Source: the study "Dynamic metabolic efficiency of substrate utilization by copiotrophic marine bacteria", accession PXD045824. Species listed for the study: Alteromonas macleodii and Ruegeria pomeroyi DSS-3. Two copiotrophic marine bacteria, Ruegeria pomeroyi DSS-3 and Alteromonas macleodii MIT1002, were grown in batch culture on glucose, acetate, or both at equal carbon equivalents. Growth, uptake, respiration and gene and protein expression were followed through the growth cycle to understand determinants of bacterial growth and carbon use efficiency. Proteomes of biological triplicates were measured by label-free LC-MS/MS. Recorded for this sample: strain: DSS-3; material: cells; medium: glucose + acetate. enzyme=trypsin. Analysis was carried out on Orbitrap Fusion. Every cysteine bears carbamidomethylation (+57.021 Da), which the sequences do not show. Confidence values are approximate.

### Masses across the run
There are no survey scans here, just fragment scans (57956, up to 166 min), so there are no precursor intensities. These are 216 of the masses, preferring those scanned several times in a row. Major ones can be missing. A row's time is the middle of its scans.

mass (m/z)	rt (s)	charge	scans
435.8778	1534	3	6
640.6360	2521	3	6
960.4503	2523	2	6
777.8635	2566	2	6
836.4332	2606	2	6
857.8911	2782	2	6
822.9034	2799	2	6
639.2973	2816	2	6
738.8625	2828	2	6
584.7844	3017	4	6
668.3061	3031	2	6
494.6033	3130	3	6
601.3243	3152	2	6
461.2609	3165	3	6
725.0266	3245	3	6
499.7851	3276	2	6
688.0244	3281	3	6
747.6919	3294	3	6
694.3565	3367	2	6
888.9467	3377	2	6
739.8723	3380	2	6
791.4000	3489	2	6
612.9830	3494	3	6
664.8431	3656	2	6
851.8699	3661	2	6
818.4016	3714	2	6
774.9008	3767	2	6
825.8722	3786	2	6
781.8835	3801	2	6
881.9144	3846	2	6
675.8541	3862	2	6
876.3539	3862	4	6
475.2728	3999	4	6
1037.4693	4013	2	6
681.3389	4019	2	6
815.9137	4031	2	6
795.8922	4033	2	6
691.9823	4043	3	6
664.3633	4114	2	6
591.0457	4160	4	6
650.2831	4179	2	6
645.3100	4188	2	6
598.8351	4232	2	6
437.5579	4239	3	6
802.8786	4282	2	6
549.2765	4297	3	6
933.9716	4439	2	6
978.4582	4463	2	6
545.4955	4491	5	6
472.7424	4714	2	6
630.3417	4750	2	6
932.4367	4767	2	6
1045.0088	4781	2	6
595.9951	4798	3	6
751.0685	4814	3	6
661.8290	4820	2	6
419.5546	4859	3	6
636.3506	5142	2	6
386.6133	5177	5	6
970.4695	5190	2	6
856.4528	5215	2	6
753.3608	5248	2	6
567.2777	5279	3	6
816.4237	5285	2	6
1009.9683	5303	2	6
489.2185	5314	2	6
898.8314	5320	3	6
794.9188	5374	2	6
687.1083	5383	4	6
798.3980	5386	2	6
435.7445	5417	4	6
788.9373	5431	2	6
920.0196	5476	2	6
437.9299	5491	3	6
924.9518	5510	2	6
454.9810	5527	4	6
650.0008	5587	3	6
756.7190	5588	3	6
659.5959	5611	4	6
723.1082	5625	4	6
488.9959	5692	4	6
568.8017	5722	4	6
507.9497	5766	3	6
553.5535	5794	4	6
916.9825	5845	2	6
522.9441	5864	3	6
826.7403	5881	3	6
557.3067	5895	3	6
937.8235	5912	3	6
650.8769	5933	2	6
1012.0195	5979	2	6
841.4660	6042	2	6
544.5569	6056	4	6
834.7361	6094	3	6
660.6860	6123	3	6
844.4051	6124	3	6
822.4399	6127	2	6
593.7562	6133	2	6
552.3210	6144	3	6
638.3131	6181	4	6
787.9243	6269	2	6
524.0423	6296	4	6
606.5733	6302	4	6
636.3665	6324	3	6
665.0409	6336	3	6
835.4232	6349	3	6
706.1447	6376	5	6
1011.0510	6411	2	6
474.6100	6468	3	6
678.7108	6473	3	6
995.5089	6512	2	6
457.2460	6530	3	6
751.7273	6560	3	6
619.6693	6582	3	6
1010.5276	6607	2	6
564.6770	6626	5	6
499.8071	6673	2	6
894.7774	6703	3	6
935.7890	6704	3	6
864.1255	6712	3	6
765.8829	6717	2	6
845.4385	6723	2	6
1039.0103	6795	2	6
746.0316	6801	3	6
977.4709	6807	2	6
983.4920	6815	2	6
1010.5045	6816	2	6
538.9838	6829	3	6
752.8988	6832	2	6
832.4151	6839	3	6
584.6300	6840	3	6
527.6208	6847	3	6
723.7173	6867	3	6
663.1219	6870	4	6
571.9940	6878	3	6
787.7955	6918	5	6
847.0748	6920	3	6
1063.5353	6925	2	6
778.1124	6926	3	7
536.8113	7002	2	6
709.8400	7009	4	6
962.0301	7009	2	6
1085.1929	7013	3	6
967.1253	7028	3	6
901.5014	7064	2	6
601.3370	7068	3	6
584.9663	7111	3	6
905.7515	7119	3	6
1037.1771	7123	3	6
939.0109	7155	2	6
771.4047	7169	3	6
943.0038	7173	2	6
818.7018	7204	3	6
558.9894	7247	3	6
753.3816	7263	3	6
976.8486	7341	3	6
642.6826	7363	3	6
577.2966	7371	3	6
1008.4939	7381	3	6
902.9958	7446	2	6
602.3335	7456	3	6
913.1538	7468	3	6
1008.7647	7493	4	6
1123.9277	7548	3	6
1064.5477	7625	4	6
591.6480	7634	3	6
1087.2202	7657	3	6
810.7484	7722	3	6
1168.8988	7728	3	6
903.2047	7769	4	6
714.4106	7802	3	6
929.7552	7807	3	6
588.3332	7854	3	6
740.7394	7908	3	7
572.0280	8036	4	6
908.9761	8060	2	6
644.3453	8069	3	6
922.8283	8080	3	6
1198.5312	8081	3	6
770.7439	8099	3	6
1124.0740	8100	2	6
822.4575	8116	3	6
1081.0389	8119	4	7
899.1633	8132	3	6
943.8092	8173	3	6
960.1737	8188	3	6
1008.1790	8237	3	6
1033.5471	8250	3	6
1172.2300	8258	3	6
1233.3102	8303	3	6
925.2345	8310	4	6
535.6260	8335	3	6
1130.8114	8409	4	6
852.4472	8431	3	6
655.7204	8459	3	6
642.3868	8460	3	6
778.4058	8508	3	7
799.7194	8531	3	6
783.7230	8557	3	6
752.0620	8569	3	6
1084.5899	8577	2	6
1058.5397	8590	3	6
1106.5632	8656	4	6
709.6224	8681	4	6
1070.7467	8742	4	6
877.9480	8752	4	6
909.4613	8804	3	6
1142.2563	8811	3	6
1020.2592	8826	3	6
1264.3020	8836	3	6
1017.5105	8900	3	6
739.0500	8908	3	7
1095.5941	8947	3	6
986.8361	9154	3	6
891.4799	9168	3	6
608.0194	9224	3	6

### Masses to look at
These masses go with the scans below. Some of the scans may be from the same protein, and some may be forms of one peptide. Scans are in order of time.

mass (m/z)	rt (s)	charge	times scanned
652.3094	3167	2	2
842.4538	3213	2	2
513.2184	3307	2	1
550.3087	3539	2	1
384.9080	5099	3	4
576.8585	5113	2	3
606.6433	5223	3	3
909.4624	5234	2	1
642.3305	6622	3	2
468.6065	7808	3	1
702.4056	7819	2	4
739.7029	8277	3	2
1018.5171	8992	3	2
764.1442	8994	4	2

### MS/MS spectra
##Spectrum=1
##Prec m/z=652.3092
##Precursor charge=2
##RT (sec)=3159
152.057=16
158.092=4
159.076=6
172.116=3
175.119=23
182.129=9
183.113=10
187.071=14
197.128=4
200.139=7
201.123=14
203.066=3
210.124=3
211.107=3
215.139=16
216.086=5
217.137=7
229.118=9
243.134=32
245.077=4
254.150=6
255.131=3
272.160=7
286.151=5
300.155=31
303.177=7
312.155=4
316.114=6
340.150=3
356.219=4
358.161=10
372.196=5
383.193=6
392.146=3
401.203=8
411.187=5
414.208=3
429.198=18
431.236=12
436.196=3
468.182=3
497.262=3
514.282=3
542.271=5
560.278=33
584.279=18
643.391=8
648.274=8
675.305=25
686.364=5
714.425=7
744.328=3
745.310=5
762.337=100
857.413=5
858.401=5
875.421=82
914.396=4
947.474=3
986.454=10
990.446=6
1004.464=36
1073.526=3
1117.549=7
Match: ADLELSDEQQR
Confidence in the match: 99%
Source protein: Peptidyl-dipeptidase, putative (SPO0414, Q5LWC8)
Interpreted peaks: 158.092 y1-NH3 | 159.076 a2 | 175.119 y1 | 183.113 internal LS-H2O | 187.071 b2 | 201.123 internal LS | 203.066 internal SD | 215.139 internal LE-CO | 229.118 internal DL | 243.134 internal LE | 245.077 internal DE | 272.160 a3 | 286.151 y2-NH3 | 300.155 b3 | 303.177 y2 | 340.150 internal DLE-H2O | 356.219 internal LEL | 358.161 internal DLE | 401.203 a4 | 411.187 b4-H2O | 414.208 y3-NH3 | 429.198 b4 | 431.236 y3 | 542.271 y4-H2O | 560.278 y4 | 675.305 y5 | 745.310 y6-NH3 | 762.337 y6 | 857.413 y7-H2O | 858.401 y7-NH3 | 875.421 y7 | 986.454 y8-H2O | 1004.464 y8 | 1117.549 y9

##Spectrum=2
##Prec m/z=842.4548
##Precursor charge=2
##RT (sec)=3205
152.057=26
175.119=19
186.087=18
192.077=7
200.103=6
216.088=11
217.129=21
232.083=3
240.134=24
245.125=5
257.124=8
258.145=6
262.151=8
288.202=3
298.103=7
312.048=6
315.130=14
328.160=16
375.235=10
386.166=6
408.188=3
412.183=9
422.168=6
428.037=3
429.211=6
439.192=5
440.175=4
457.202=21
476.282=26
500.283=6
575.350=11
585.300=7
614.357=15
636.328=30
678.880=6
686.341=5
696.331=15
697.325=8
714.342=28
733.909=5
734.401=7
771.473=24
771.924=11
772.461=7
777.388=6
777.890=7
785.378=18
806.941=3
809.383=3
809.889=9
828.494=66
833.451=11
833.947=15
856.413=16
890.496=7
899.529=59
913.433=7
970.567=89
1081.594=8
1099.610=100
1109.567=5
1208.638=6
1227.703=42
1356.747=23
Match: AAGQEKEAAGPVVTLSR
Confidence in the match: 99%
Source protein: Peptidyl-dipeptidase, putative (SPO0414, Q5LWC8)
Interpreted peaks: 175.119 y1 | 186.087 internal GQ | 200.103 b3 | 240.134 internal EK-H2O | 245.125 y2-NH3 | 257.124 internal AGQ | 258.145 internal EK | 262.151 y2 | 315.130 internal GQE | 328.160 b4 | 375.235 y3 | 386.166 internal AGQE | 429.211 a5 | 439.192 b5-H2O | 440.175 b5-NH3 | 457.202 b5 | 476.282 y4 | 575.350 y5 | 585.300 b6 | 614.357 y12^2 | 678.880 y13^2 | 696.331 b7-H2O | 714.342 b7 | 771.473 y7 | 785.378 b8 | 806.941 y16^2 | 828.494 y8 | 833.451 parent-H2O^2 | 833.947 parent-NH3^2 | 856.413 b9 | 899.529 y9 | 913.433 b10 | 970.567 y10 | 1081.594 y11-H2O | 1099.610 y11 | 1109.567 b12 | 1227.703 y12 | 1356.747 y13

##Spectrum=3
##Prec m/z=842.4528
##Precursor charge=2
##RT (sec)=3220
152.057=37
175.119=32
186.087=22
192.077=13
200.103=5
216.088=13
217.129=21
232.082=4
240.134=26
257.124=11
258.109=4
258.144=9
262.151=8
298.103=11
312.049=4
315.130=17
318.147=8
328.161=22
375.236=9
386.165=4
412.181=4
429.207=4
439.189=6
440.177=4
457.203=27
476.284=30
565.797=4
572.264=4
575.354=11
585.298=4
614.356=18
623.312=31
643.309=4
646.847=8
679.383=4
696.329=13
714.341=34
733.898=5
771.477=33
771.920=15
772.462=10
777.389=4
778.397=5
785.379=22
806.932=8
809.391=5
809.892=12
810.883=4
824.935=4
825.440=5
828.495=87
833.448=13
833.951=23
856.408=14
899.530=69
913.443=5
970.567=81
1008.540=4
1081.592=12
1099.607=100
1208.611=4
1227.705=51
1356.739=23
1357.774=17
The same precursor as scan 2 and at about the same time. The peaks in common include that scan's y8, y9, y10, y11, y12, y12^2, y13 and y16^2.
Match: AAGQEKEAAGPVVTLSR
Confidence in the match: 99%
Source protein: Peptidyl-dipeptidase, putative (SPO0414, Q5LWC8)
Interpreted peaks: 175.119 y1 | 186.087 internal GQ | 200.103 b3 | 240.134 internal EK-H2O | 257.124 internal AGQ | 258.109 internal QE | 258.144 internal EK | 262.151 y2 | 315.130 internal GQE | 328.161 b4 | 375.236 y3 | 386.165 internal AGQE | 429.207 a5 | 439.189 b5-H2O | 440.177 b5-NH3 | 457.203 b5 | 476.284 y4 | 575.354 y5 | 585.298 b6 | 614.356 y12^2 | 696.329 b7-H2O | 714.341 b7 | 733.898 y14-H2O^2 | 771.477 y7 | 785.379 b8 | 806.932 y16^2 | 828.495 y8 | 833.448 parent-H2O^2 | 833.951 parent-NH3^2 | 856.408 b9 | 899.530 y9 | 913.443 b10 | 970.567 y10 | 1081.592 y11-H2O | 1099.607 y11 | 1208.611 b13 | 1227.705 y12 | 1356.739 y13

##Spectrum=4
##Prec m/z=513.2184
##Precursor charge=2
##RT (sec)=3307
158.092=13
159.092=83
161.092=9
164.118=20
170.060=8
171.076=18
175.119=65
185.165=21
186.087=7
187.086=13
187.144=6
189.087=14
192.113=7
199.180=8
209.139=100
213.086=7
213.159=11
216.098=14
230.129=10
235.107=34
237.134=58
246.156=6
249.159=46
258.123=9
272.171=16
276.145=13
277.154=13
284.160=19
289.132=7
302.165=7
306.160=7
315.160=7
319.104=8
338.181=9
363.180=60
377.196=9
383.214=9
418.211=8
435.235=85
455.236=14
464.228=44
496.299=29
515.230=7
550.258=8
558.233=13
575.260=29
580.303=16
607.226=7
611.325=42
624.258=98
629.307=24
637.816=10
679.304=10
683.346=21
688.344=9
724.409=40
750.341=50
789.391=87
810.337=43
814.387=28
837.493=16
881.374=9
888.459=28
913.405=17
Match: SGAWCSAMR
Confidence in the match: 99%
Source protein: Peptidyl-dipeptidase, putative (SPO0414, Q5LWC8)
Interpreted peaks: 158.092 y1-NH3 | 159.092 imm W | 175.119 y1 | 216.098 b3 | 289.132 y2-NH3 | 306.160 y2 | 319.104 internal CSA | 377.196 y3 | 464.228 y4 | 624.258 y5 | 810.337 y6 | 881.374 y7
Looks chimeric with: HVTIPDMGR, charge 2, m/z 513.26; its peaks: 237.134 b2 | 338.181 b3 | 363.180 y3 | 575.260 y5 | 688.344 y6 | 789.391 y7 | 888.459 y8

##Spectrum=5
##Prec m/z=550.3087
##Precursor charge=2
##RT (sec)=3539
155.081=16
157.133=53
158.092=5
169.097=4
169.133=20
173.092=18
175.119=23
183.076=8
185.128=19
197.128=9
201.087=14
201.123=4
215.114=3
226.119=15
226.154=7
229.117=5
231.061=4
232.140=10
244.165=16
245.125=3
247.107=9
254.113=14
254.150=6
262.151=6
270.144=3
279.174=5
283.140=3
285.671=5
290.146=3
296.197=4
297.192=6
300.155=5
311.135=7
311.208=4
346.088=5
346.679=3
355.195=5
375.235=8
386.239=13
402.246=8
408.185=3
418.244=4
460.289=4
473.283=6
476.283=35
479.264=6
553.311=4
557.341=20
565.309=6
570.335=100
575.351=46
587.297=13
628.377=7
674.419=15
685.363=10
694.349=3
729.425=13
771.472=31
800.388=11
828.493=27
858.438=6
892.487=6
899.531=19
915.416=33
Against scan 3, the neutral mass is about 584.29 Da lighter. Recurring here: scan 3's y1, y2, y3, y4, y5, y7, y8 and y9. Shifted by that mass: scan 3's b8 to 201.087 (b2 here).
Match: EAAGPVVTLSR
Confidence in the match: 99%
Source protein: Peptidyl-dipeptidase, putative (SPO0414, Q5LWC8)
Interpreted peaks: 158.092 y1-NH3 | 173.092 a2 | 175.119 y1 | 183.076 b2-H2O | 201.087 b2 | 226.119 internal AGP | 245.125 y2-NH3 | 254.113 b3-H2O | 254.150 internal GPV | 262.151 y2 | 279.174 y5-H2O^2 | 296.197 internal PVV | 311.135 b4-H2O | 375.235 y3 | 386.239 y7^2 | 408.185 b5-H2O | 476.283 y4 | 557.341 y5-H2O | 575.351 y5 | 674.419 y6 | 771.472 y7 | 828.493 y8 | 899.531 y9
Looks chimeric with: ALDDDPAGIGR, charge 2, m/z 550.27; its peaks: 185.128 b2 | 232.140 y2 | 300.155 b3 | 402.246 y4 | 473.283 y5 | 570.335 y6 | 685.363 y7 | 800.388 y8 | 915.416 y9

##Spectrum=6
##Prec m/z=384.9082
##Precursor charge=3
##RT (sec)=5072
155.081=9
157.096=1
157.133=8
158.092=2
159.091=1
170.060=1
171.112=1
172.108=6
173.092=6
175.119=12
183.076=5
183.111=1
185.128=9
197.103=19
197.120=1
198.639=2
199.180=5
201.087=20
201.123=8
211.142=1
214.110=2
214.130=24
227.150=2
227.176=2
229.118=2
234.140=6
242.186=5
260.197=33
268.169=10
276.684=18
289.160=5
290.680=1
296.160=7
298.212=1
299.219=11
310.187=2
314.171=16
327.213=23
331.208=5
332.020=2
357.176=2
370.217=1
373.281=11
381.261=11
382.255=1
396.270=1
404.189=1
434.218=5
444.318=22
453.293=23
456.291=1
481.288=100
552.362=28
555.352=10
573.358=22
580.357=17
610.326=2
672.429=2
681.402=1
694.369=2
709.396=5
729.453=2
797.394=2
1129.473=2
Match: GRLPGVEALLK
Confidence in the match: 99%
Source protein: Peptidyl-dipeptidase, putative (SPO0414, Q5LWC8)
Interpreted peaks: 155.081 internal PG | 157.096 internal GV | 157.133 internal AL-CO | 173.092 internal EA-CO | 183.076 internal EA-H2O | 185.128 internal AL | 197.103 b2-NH3 | 199.180 internal LL-CO | 201.087 internal EA | 201.123 internal VE-CO | 211.142 internal LP | 214.130 b2 | 227.176 internal LL | 229.118 internal VE | 242.186 y2-H2O | 260.197 y2 | 290.680 b6^2 | 296.160 internal EAL-H2O | 298.212 internal ALL | 299.219 a3 | 310.187 b3-NH3 | 314.171 internal EAL | 327.213 b3 | 357.176 internal GVEA | 373.281 y3 | 444.318 y4 | 453.293 a5 | 481.288 b5 | 552.362 a6 | 555.352 y5-H2O | 573.358 y5 | 580.357 b6 | 672.429 y6 | 681.402 a7 | 709.396 b7 | 729.453 y7

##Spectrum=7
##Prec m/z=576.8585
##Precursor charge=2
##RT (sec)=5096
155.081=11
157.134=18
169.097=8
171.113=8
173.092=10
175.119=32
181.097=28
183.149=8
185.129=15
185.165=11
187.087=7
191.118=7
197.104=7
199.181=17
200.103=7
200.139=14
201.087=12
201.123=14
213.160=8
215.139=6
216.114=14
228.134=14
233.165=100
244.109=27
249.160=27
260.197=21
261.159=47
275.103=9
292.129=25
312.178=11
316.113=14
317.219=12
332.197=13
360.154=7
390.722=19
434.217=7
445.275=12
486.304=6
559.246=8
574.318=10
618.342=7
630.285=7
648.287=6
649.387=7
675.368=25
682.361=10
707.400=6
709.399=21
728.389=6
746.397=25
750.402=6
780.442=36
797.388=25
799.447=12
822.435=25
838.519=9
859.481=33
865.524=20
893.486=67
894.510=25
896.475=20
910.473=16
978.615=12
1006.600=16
Match: GRLPGVEALLK
Confidence in the match: 90%
Source protein: Peptidyl-dipeptidase, putative (SPO0414, Q5LWC8)
Interpreted peaks: 197.104 b2-NH3 | 260.197 y2 | 390.722 b8^2 | 709.399 b7 | 780.442 b8 | 978.615 a10 | 1006.600 b10
Looks chimeric with: FLAFTEGAAVK, charge 2, m/z 577.32; its peaks: 261.159 b2 | 317.219 y3 | 332.197 b3 | 445.275 y5 | 574.318 y6 | 675.368 y7 | 822.435 y8

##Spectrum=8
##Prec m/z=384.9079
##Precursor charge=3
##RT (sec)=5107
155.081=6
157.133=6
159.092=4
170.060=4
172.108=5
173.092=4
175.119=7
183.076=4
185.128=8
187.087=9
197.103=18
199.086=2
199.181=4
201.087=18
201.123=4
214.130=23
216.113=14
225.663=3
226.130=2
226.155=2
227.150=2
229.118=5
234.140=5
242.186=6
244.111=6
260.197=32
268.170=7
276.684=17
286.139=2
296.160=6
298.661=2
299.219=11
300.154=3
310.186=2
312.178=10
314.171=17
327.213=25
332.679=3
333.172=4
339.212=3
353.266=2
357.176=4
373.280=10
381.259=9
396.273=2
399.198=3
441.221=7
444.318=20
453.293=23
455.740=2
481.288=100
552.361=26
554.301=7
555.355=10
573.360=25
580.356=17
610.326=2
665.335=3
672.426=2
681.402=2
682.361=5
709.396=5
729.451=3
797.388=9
The same precursor as scan 6. The peaks in common include that scan's b6, b7, y2, y3, y4, y5, y6 and y7.
Match: GRLPGVEALLK
Confidence in the match: 99%
Source protein: Peptidyl-dipeptidase, putative (SPO0414, Q5LWC8)
Interpreted peaks: 155.081 internal PG | 157.133 internal AL-CO | 173.092 internal EA-CO | 183.076 internal EA-H2O | 185.128 internal AL | 197.103 b2-NH3 | 201.087 internal EA | 201.123 internal VE-CO | 214.130 b2 | 229.118 internal VE | 242.186 y2-H2O | 260.197 y2 | 286.139 internal GVE | 296.160 internal EAL-H2O | 299.219 a3 | 300.154 internal VEA | 310.186 b3-NH3 | 314.171 internal EAL | 327.213 b3 | 357.176 internal GVEA | 373.280 y3 | 444.318 y4 | 453.293 a5 | 481.288 b5 | 552.361 a6 | 555.355 y5-H2O | 573.360 y5 | 580.356 b6 | 672.426 y6 | 681.402 a7 | 709.396 b7 | 729.451 y7

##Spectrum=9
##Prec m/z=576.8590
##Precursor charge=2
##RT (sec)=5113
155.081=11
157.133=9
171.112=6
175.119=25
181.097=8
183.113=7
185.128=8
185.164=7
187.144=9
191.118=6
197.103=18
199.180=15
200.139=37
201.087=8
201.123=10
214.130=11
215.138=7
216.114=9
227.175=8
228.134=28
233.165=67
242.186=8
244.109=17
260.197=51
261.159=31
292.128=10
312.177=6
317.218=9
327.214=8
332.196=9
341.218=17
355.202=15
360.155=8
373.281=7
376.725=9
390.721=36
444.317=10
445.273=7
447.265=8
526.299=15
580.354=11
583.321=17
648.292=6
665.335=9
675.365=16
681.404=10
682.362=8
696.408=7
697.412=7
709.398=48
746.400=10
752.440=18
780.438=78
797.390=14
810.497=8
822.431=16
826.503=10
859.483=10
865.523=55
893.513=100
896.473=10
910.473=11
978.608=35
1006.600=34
Same neutral mass as scan 6, at another charge. Shared peaks include scan 6's b2, b3, b6, b7, y2, y3 and y4.
Match: GRLPGVEALLK
Confidence in the match: 99%
Source protein: Peptidyl-dipeptidase, putative (SPO0414, Q5LWC8)
Interpreted peaks: 197.103 b2-NH3 | 214.130 b2 | 242.186 y2-H2O | 260.197 y2 | 327.214 b3 | 355.202 b7^2 | 373.281 y3 | 390.721 b8^2 | 444.317 y4 | 447.265 b9^2 | 580.354 b6 | 681.404 a7 | 709.398 b7 | 752.440 a8 | 780.438 b8 | 826.503 y8 | 865.523 a9 | 893.513 b9 | 978.608 a10 | 1006.600 b10
Looks chimeric with: FLAFTEGAAVK, charge 2, m/z 577.32; its peaks: 261.159 b2 | 317.218 y3 | 332.196 b3 | 445.273 y5 | 675.365 y7 | 822.431 y8

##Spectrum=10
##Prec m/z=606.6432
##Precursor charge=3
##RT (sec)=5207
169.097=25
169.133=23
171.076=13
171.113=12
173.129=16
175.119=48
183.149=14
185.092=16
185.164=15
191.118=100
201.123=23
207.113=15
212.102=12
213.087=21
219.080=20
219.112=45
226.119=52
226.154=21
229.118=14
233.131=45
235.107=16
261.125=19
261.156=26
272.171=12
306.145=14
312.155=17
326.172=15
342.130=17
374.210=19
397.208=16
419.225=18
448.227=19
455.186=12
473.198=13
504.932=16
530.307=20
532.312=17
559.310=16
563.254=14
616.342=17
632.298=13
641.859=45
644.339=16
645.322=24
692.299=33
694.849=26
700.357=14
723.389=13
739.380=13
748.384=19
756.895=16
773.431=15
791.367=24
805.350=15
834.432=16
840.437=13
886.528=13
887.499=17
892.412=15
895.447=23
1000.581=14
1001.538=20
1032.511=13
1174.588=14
Match: AFSPQLAAHFSEISANK
Confidence in the match: 99%
Source protein: Peptidyl-dipeptidase, putative (SPO0414, Q5LWC8)
Interpreted peaks: 191.118 a2 | 219.112 b2 | 261.156 y2 | 306.145 b3 | 419.225 y4 | 448.227 y8^2 | 504.932 y14^3 | 532.312 y5 | 616.342 a6 | 644.339 b6 | 700.357 b13^2 | 748.384 y7 | 756.895 y14^2 | 895.447 y8 | 1032.511 y9 | 1174.588 y11

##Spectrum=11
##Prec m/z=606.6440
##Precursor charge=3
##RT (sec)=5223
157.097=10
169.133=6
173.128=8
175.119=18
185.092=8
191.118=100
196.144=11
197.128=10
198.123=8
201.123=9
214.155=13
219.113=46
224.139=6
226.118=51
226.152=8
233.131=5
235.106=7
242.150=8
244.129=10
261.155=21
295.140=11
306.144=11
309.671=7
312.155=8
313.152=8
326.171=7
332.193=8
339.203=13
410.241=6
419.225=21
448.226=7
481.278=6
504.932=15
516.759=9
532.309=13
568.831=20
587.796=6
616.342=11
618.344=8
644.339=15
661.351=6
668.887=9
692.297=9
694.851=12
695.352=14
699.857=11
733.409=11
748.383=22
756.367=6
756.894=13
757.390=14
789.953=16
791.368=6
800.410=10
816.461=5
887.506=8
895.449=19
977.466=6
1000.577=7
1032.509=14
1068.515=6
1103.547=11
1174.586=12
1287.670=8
Same precursor as scan 10 and at about the same time. The peaks in common include that scan's y5, y7, y8, y8^2, y9, y11, y14^2 and y14^3.
Match: AFSPQLAAHFSEISANK
Confidence in the match: 99%
Source protein: Peptidyl-dipeptidase, putative (SPO0414, Q5LWC8)
Interpreted peaks: 157.097 internal SP-CO | 173.128 internal IS-CO | 185.092 internal SP | 191.118 a2 | 198.123 internal PQ-CO | 201.123 internal IS | 214.155 internal QL-CO | 219.113 b2 | 226.118 internal PQ | 235.106 internal FS | 242.150 internal QL | 244.129 y2-NH3 | 261.155 y2 | 295.140 internal SPQ-H2O | 306.144 b3 | 313.152 internal SPQ | 332.193 y3 | 339.203 internal PQL | 410.241 internal PQLA | 419.225 y4 | 448.226 y8^2 | 481.278 internal PQLAA | 504.932 y14^3 | 516.759 y9^2 | 532.309 y5 | 587.796 y11^2 | 616.342 a6 | 644.339 b6 | 661.351 y6 | 699.857 y13-NH3^2 | 748.383 y7 | 756.894 y14^2 | 757.390 y14^2 M+1 | 800.410 y15^2 | 895.449 y8 | 1032.509 y9 | 1103.547 y10 | 1174.586 y11 | 1287.670 y12

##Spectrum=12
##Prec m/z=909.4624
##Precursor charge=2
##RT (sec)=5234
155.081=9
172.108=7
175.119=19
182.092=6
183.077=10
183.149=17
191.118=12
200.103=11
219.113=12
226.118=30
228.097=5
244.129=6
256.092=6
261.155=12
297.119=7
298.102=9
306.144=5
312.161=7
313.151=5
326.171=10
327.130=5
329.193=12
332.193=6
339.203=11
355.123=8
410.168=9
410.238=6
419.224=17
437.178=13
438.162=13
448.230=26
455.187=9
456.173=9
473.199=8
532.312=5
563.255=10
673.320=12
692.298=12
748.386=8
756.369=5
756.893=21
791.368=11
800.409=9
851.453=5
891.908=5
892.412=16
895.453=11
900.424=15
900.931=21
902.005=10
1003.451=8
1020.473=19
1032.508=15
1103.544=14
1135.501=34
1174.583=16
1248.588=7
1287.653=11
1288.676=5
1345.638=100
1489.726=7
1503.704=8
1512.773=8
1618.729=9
Same neutral mass as scan 11, in a different charge state and at about the same time. The peaks in common include scan 11's y7, y8, y8^2, y9, y10, y11, y14^2 and y15^2.
Match: AFSPQLAAHFSEISANK
Confidence in the match: 99%
Source protein: Peptidyl-dipeptidase, putative (SPO0414, Q5LWC8)
Interpreted peaks: 191.118 a2 | 219.113 b2 | 244.129 y2-NH3 | 261.155 y2 | 306.144 b3 | 313.151 internal SPQ | 332.193 y3 | 339.203 internal PQL | 410.238 internal PQLA | 419.224 y4 | 448.230 y8^2 | 532.312 y5 | 748.386 y7 | 756.893 y14^2 | 800.409 y15^2 | 895.453 y8 | 1032.508 y9 | 1103.544 y10 | 1174.583 y11 | 1512.773 y14
Looks chimeric with: QADGTPIDQTVEDSWR, charge 2, m/z 909.42; its peaks: 175.119 y1 | 200.103 b2 | 473.199 b5 | 563.255 y4 | 692.298 y5 | 791.368 y6 | 892.412 y7 | 1020.473 y8 | 1135.501 y9 | 1248.588 y10 | 1345.638 y11 | 1503.704 y13 | 1618.729 y14

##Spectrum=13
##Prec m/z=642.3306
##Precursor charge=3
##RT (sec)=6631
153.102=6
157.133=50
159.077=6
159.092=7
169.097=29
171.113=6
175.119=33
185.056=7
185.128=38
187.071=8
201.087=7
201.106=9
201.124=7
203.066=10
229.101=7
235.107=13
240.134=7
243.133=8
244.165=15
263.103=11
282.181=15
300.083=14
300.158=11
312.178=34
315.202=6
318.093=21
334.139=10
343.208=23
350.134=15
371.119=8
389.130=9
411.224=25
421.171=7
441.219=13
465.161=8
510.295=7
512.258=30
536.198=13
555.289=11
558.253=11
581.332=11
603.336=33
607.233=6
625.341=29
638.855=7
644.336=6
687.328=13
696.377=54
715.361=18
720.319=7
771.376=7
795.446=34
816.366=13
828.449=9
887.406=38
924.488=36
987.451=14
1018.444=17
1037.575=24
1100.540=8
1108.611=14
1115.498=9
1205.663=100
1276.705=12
Match: IADSDFAPALEVALAEHR
Confidence in the match: 99%
Source protein: Peptidyl-dipeptidase, putative (SPO0414, Q5LWC8)
Interpreted peaks: 157.133 a2 | 159.077 internal AD-CO | 169.097 internal AP | 171.113 internal VA | 175.119 y1 | 185.056 internal DS-H2O | 185.128 b2 | 187.071 internal AD | 201.087 internal AE | 203.066 internal DS | 235.107 internal DF-CO | 240.134 internal APA | 243.133 internal LE | 263.103 internal DF | 282.181 internal PAL | 300.083 internal DSD-H2O | 300.158 b3 | 312.178 y2 | 318.093 internal DSD | 334.139 internal DFA | 350.134 internal SDF | 389.130 internal ADSD | 411.224 internal PALE | 421.171 internal SDFA | 441.219 y3 | 465.161 internal DSDF | 510.295 internal PALEV | 512.258 y4 | 581.332 internal PALEVA | 603.336 y11^2 | 625.341 y5 | 638.855 y12^2 | 696.377 y6 | 720.319 b7 | 795.446 y7 | 924.488 y8 | 1037.575 y9 | 1108.611 y10 | 1205.663 y11 | 1276.705 y12

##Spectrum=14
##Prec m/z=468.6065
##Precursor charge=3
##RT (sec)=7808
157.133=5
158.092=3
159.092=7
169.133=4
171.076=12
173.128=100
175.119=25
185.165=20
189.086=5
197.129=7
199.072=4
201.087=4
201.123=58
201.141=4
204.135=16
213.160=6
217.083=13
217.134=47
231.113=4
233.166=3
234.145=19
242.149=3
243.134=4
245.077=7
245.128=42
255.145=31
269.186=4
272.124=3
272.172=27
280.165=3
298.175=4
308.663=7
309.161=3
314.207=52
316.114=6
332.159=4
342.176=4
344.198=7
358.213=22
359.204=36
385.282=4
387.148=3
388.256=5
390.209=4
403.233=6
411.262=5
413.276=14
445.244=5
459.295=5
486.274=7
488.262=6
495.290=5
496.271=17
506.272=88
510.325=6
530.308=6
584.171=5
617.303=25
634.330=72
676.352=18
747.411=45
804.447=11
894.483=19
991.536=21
Match: SLIVPFLQFSPR
Confidence in the match: 99%
Source protein: Peptidyl-dipeptidase, putative (SPO0414, Q5LWC8)
Interpreted peaks: 158.092 y1-NH3 | 169.133 internal VP-CO | 173.128 a2 | 175.119 y1 | 185.165 internal IV-CO | 197.129 internal VP | 201.123 b2 | 213.160 internal IV | 242.149 internal LQ | 245.128 y4-NH3^2 | 255.145 y2-NH3 | 272.172 y2 | 308.663 y5-H2O^2 | 314.207 b3 | 332.159 internal FSP | 342.176 y3-NH3 | 344.198 internal VPF | 358.213 internal PFL | 359.204 y3 | 385.282 a4 | 413.276 b4 | 486.274 internal PFLQ | 488.262 y4-H2O | 496.271 y8^2 | 506.272 y4 | 510.325 b5 | 617.303 y5-NH3 | 634.330 y5 | 747.411 y6 | 894.483 y7 | 991.536 y8

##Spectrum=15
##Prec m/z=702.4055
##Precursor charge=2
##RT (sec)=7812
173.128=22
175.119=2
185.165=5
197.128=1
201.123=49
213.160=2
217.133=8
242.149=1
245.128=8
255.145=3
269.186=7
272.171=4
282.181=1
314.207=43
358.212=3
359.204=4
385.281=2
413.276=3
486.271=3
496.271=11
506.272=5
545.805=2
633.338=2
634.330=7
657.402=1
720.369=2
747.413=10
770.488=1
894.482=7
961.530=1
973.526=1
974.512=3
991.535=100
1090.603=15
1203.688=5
Same neutral mass as scan 14, at another charge and at about the same time. Recurring here: scan 14's y2, y3, y4, y5, y6, y7, y8 and y8^2.
Match: SLIVPFLQFSPR
Confidence in the match: 99%
Source protein: Peptidyl-dipeptidase, putative (SPO0414, Q5LWC8)
Interpreted peaks: 173.128 a2 | 175.119 y1 | 185.165 internal IV-CO | 197.128 internal VP | 201.123 b2 | 213.160 internal IV | 217.133 internal PF-CO | 242.149 internal LQ | 245.128 internal PF | 255.145 y2-NH3 | 272.171 y2 | 314.207 b3 | 358.212 internal PFL | 359.204 y3 | 385.281 a4 | 413.276 b4 | 486.271 internal PFLQ | 496.271 y8^2 | 506.272 y4 | 545.805 y9^2 | 633.338 internal PFLQF | 634.330 y5 | 657.402 b6 | 720.369 internal PFLQFS | 747.413 y6 | 894.482 y7 | 973.526 y8-H2O | 974.512 y8-NH3 | 991.535 y8 | 1090.603 y9 | 1203.688 y10

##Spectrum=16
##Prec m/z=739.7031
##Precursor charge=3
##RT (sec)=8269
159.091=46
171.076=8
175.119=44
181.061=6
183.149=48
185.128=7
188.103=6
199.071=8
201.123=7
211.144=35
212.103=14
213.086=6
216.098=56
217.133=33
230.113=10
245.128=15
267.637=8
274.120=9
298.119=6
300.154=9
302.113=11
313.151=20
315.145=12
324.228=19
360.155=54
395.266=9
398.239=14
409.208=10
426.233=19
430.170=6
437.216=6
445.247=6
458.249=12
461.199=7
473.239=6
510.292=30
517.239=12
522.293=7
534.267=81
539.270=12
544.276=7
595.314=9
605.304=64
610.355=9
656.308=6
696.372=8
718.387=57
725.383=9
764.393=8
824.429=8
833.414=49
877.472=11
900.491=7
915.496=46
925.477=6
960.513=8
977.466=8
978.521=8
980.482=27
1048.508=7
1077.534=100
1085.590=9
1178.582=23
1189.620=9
Match: TNPILADWQTPFDIAPFDR
Confidence in the match: 99%
Source protein: Peptidyl-dipeptidase, putative (SPO0414, Q5LWC8)
Interpreted peaks: 159.091 imm W | 175.119 y1 | 183.149 internal PI-CO | 185.128 internal LA | 188.103 a2 | 199.071 b2-NH3 | 211.144 internal PI | 212.103 internal NP | 216.098 b2 | 217.133 internal PF-CO | 230.113 internal QT | 245.128 internal PF | 267.637 y4^2 | 274.120 internal DW-CO | 300.154 internal LAD | 302.113 internal DW | 313.151 b3 | 315.145 internal WQ | 324.228 internal PIL | 360.155 internal PFD | 395.266 internal PILA | 398.239 a4 | 409.208 b4-NH3 | 426.233 b4 | 430.170 internal DWQ | 437.216 y3 | 473.239 internal PFDI | 510.292 internal PILAD | 517.239 y4-NH3 | 522.293 b5-NH3 | 534.267 y4 | 539.270 y9^2 | 544.276 internal PFDIA | 605.304 y5 | 610.355 b6 | 696.372 internal PILADW | 718.387 y6 | 725.383 b7 | 833.414 y7 | 980.482 y8 | 1077.534 y9 | 1178.582 y10

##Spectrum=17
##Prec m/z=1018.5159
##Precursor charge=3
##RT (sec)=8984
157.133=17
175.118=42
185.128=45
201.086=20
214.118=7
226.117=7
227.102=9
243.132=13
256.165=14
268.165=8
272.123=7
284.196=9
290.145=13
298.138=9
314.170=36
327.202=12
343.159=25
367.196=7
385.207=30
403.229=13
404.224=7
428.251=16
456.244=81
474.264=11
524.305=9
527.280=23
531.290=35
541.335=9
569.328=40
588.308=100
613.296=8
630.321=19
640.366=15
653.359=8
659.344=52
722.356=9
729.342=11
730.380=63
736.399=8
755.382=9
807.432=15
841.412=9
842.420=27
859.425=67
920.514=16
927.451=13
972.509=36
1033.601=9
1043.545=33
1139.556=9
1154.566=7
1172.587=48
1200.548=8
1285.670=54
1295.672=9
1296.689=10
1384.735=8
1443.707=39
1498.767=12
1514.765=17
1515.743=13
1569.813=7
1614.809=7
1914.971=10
Match: AEIAAIADSPEAPTFANVIEALEAAGGALDR
Confidence in the match: 99%
Source protein: Peptidyl-dipeptidase, putative (SPO0414, Q5LWC8)
Interpreted peaks: 157.133 internal IA-CO | 175.118 y1 | 185.128 internal IA | 201.086 b2 | 214.118 internal NV | 227.102 internal PE | 243.132 internal EI | 256.165 internal IAA | 272.123 internal EAA | 290.145 y2 | 298.138 internal PEA | 314.170 b3 | 327.202 internal NVI | 367.196 b4-H2O | 385.207 b4 | 403.229 y3 | 428.251 a5 | 456.244 b5 | 474.264 y4 | 531.290 y5 | 541.335 a6 | 569.328 b6 | 588.308 y6 | 630.321 internal PTFANV | 640.366 b7 | 659.344 y7 | 730.380 y8 | 841.412 y9-H2O | 842.420 b9 | 859.425 y9 | 972.509 y10 | 1043.545 y11 | 1139.556 b12 | 1154.566 y12-H2O | 1172.587 y12 | 1285.670 y13 | 1384.735 y14 | 1569.813 y16 | 1914.971 y19

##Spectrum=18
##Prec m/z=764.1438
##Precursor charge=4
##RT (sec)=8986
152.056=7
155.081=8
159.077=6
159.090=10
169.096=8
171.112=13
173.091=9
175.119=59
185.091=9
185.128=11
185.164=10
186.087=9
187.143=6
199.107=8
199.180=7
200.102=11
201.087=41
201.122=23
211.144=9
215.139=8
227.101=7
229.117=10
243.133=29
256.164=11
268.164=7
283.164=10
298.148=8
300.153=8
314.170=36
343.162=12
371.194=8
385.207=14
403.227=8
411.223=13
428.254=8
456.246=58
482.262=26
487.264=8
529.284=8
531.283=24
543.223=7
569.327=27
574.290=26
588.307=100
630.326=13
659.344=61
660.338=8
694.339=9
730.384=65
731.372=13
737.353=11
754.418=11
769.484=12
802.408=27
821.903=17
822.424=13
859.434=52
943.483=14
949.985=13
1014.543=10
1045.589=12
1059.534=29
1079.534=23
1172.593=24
Same neutral mass as scan 17, at another charge and at about the same time. Shared peaks include that scan's y1, y3, y5, y6, y7, y8, y9 and y12.
Match: AEIAAIADSPEAPTFANVIEALEAAGGALDR
Confidence in the match: 90%
Source protein: Peptidyl-dipeptidase, putative (SPO0414, Q5LWC8)
Interpreted peaks: 169.096 internal AP | 171.112 internal PT-CO | 173.091 a2 | 175.119 y1 | 185.091 internal SP | 185.128 internal IA | 186.087 internal AN | 199.107 internal PT | 200.102 internal AAG | 201.087 b2 | 201.122 internal LD-CO | 215.139 internal EI-CO | 227.101 internal PE | 229.117 internal LD | 243.133 internal EI | 256.164 internal IAA | 300.153 internal IAD | 314.170 b3 | 371.194 internal AIAD | 385.207 b4 | 403.227 y3 | 456.246 b5 | 531.283 y5 | 569.327 b6 | 588.307 y6 | 630.326 internal PTFANV | 659.344 y7 | 730.384 y8 | 859.434 y9 | 1172.593 y12

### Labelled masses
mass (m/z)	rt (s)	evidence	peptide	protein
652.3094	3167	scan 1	ADLELSDEQQR	Peptidyl-dipeptidase, putative (Q5LWC8)
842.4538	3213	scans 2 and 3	AAGQEKEAAGPVVTLSR	Peptidyl-dipeptidase, putative (Q5LWC8)
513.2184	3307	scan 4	SGAWCSAMR	Peptidyl-dipeptidase, putative (Q5LWC8)
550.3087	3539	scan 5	EAAGPVVTLSR	Peptidyl-dipeptidase, putative (Q5LWC8)
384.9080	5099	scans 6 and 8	GRLPGVEALLK	Peptidyl-dipeptidase, putative (Q5LWC8)
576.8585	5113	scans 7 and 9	GRLPGVEALLK	Peptidyl-dipeptidase, putative (Q5LWC8)
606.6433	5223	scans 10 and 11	AFSPQLAAHFSEISANK	Peptidyl-dipeptidase, putative (Q5LWC8)
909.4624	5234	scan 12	AFSPQLAAHFSEISANK	Peptidyl-dipeptidase, putative (Q5LWC8)
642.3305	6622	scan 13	IADSDFAPALEVALAEHR	Peptidyl-dipeptidase, putative (Q5LWC8)
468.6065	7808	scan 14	SLIVPFLQFSPR	Peptidyl-dipeptidase, putative (Q5LWC8)
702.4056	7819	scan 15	SLIVPFLQFSPR	Peptidyl-dipeptidase, putative (Q5LWC8)
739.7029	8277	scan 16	TNPILADWQTPFDIAPFDR	Peptidyl-dipeptidase, putative (Q5LWC8)
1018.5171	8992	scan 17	AEIAAIADSPEAPTFANVIEALEAAGGALDR	Peptidyl-dipeptidase, putative (Q5LWC8)
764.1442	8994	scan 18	AEIAAIADSPEAPTFANVIEALEAAGGALDR	Peptidyl-dipeptidase, putative (Q5LWC8)

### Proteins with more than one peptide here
- Scans 1, 2, 3, 4, 5, 6, 7, 8, 9, 10, 11, 12, 13, 14, 15, 16, 17 and 18: 10 peptides of Peptidyl-dipeptidase, putative (SPO0414, Q5LWC8). These scans cover residues 2-69, 92-108, 122-132, 203-231, 416-424 and 654-664 of its 671 residues.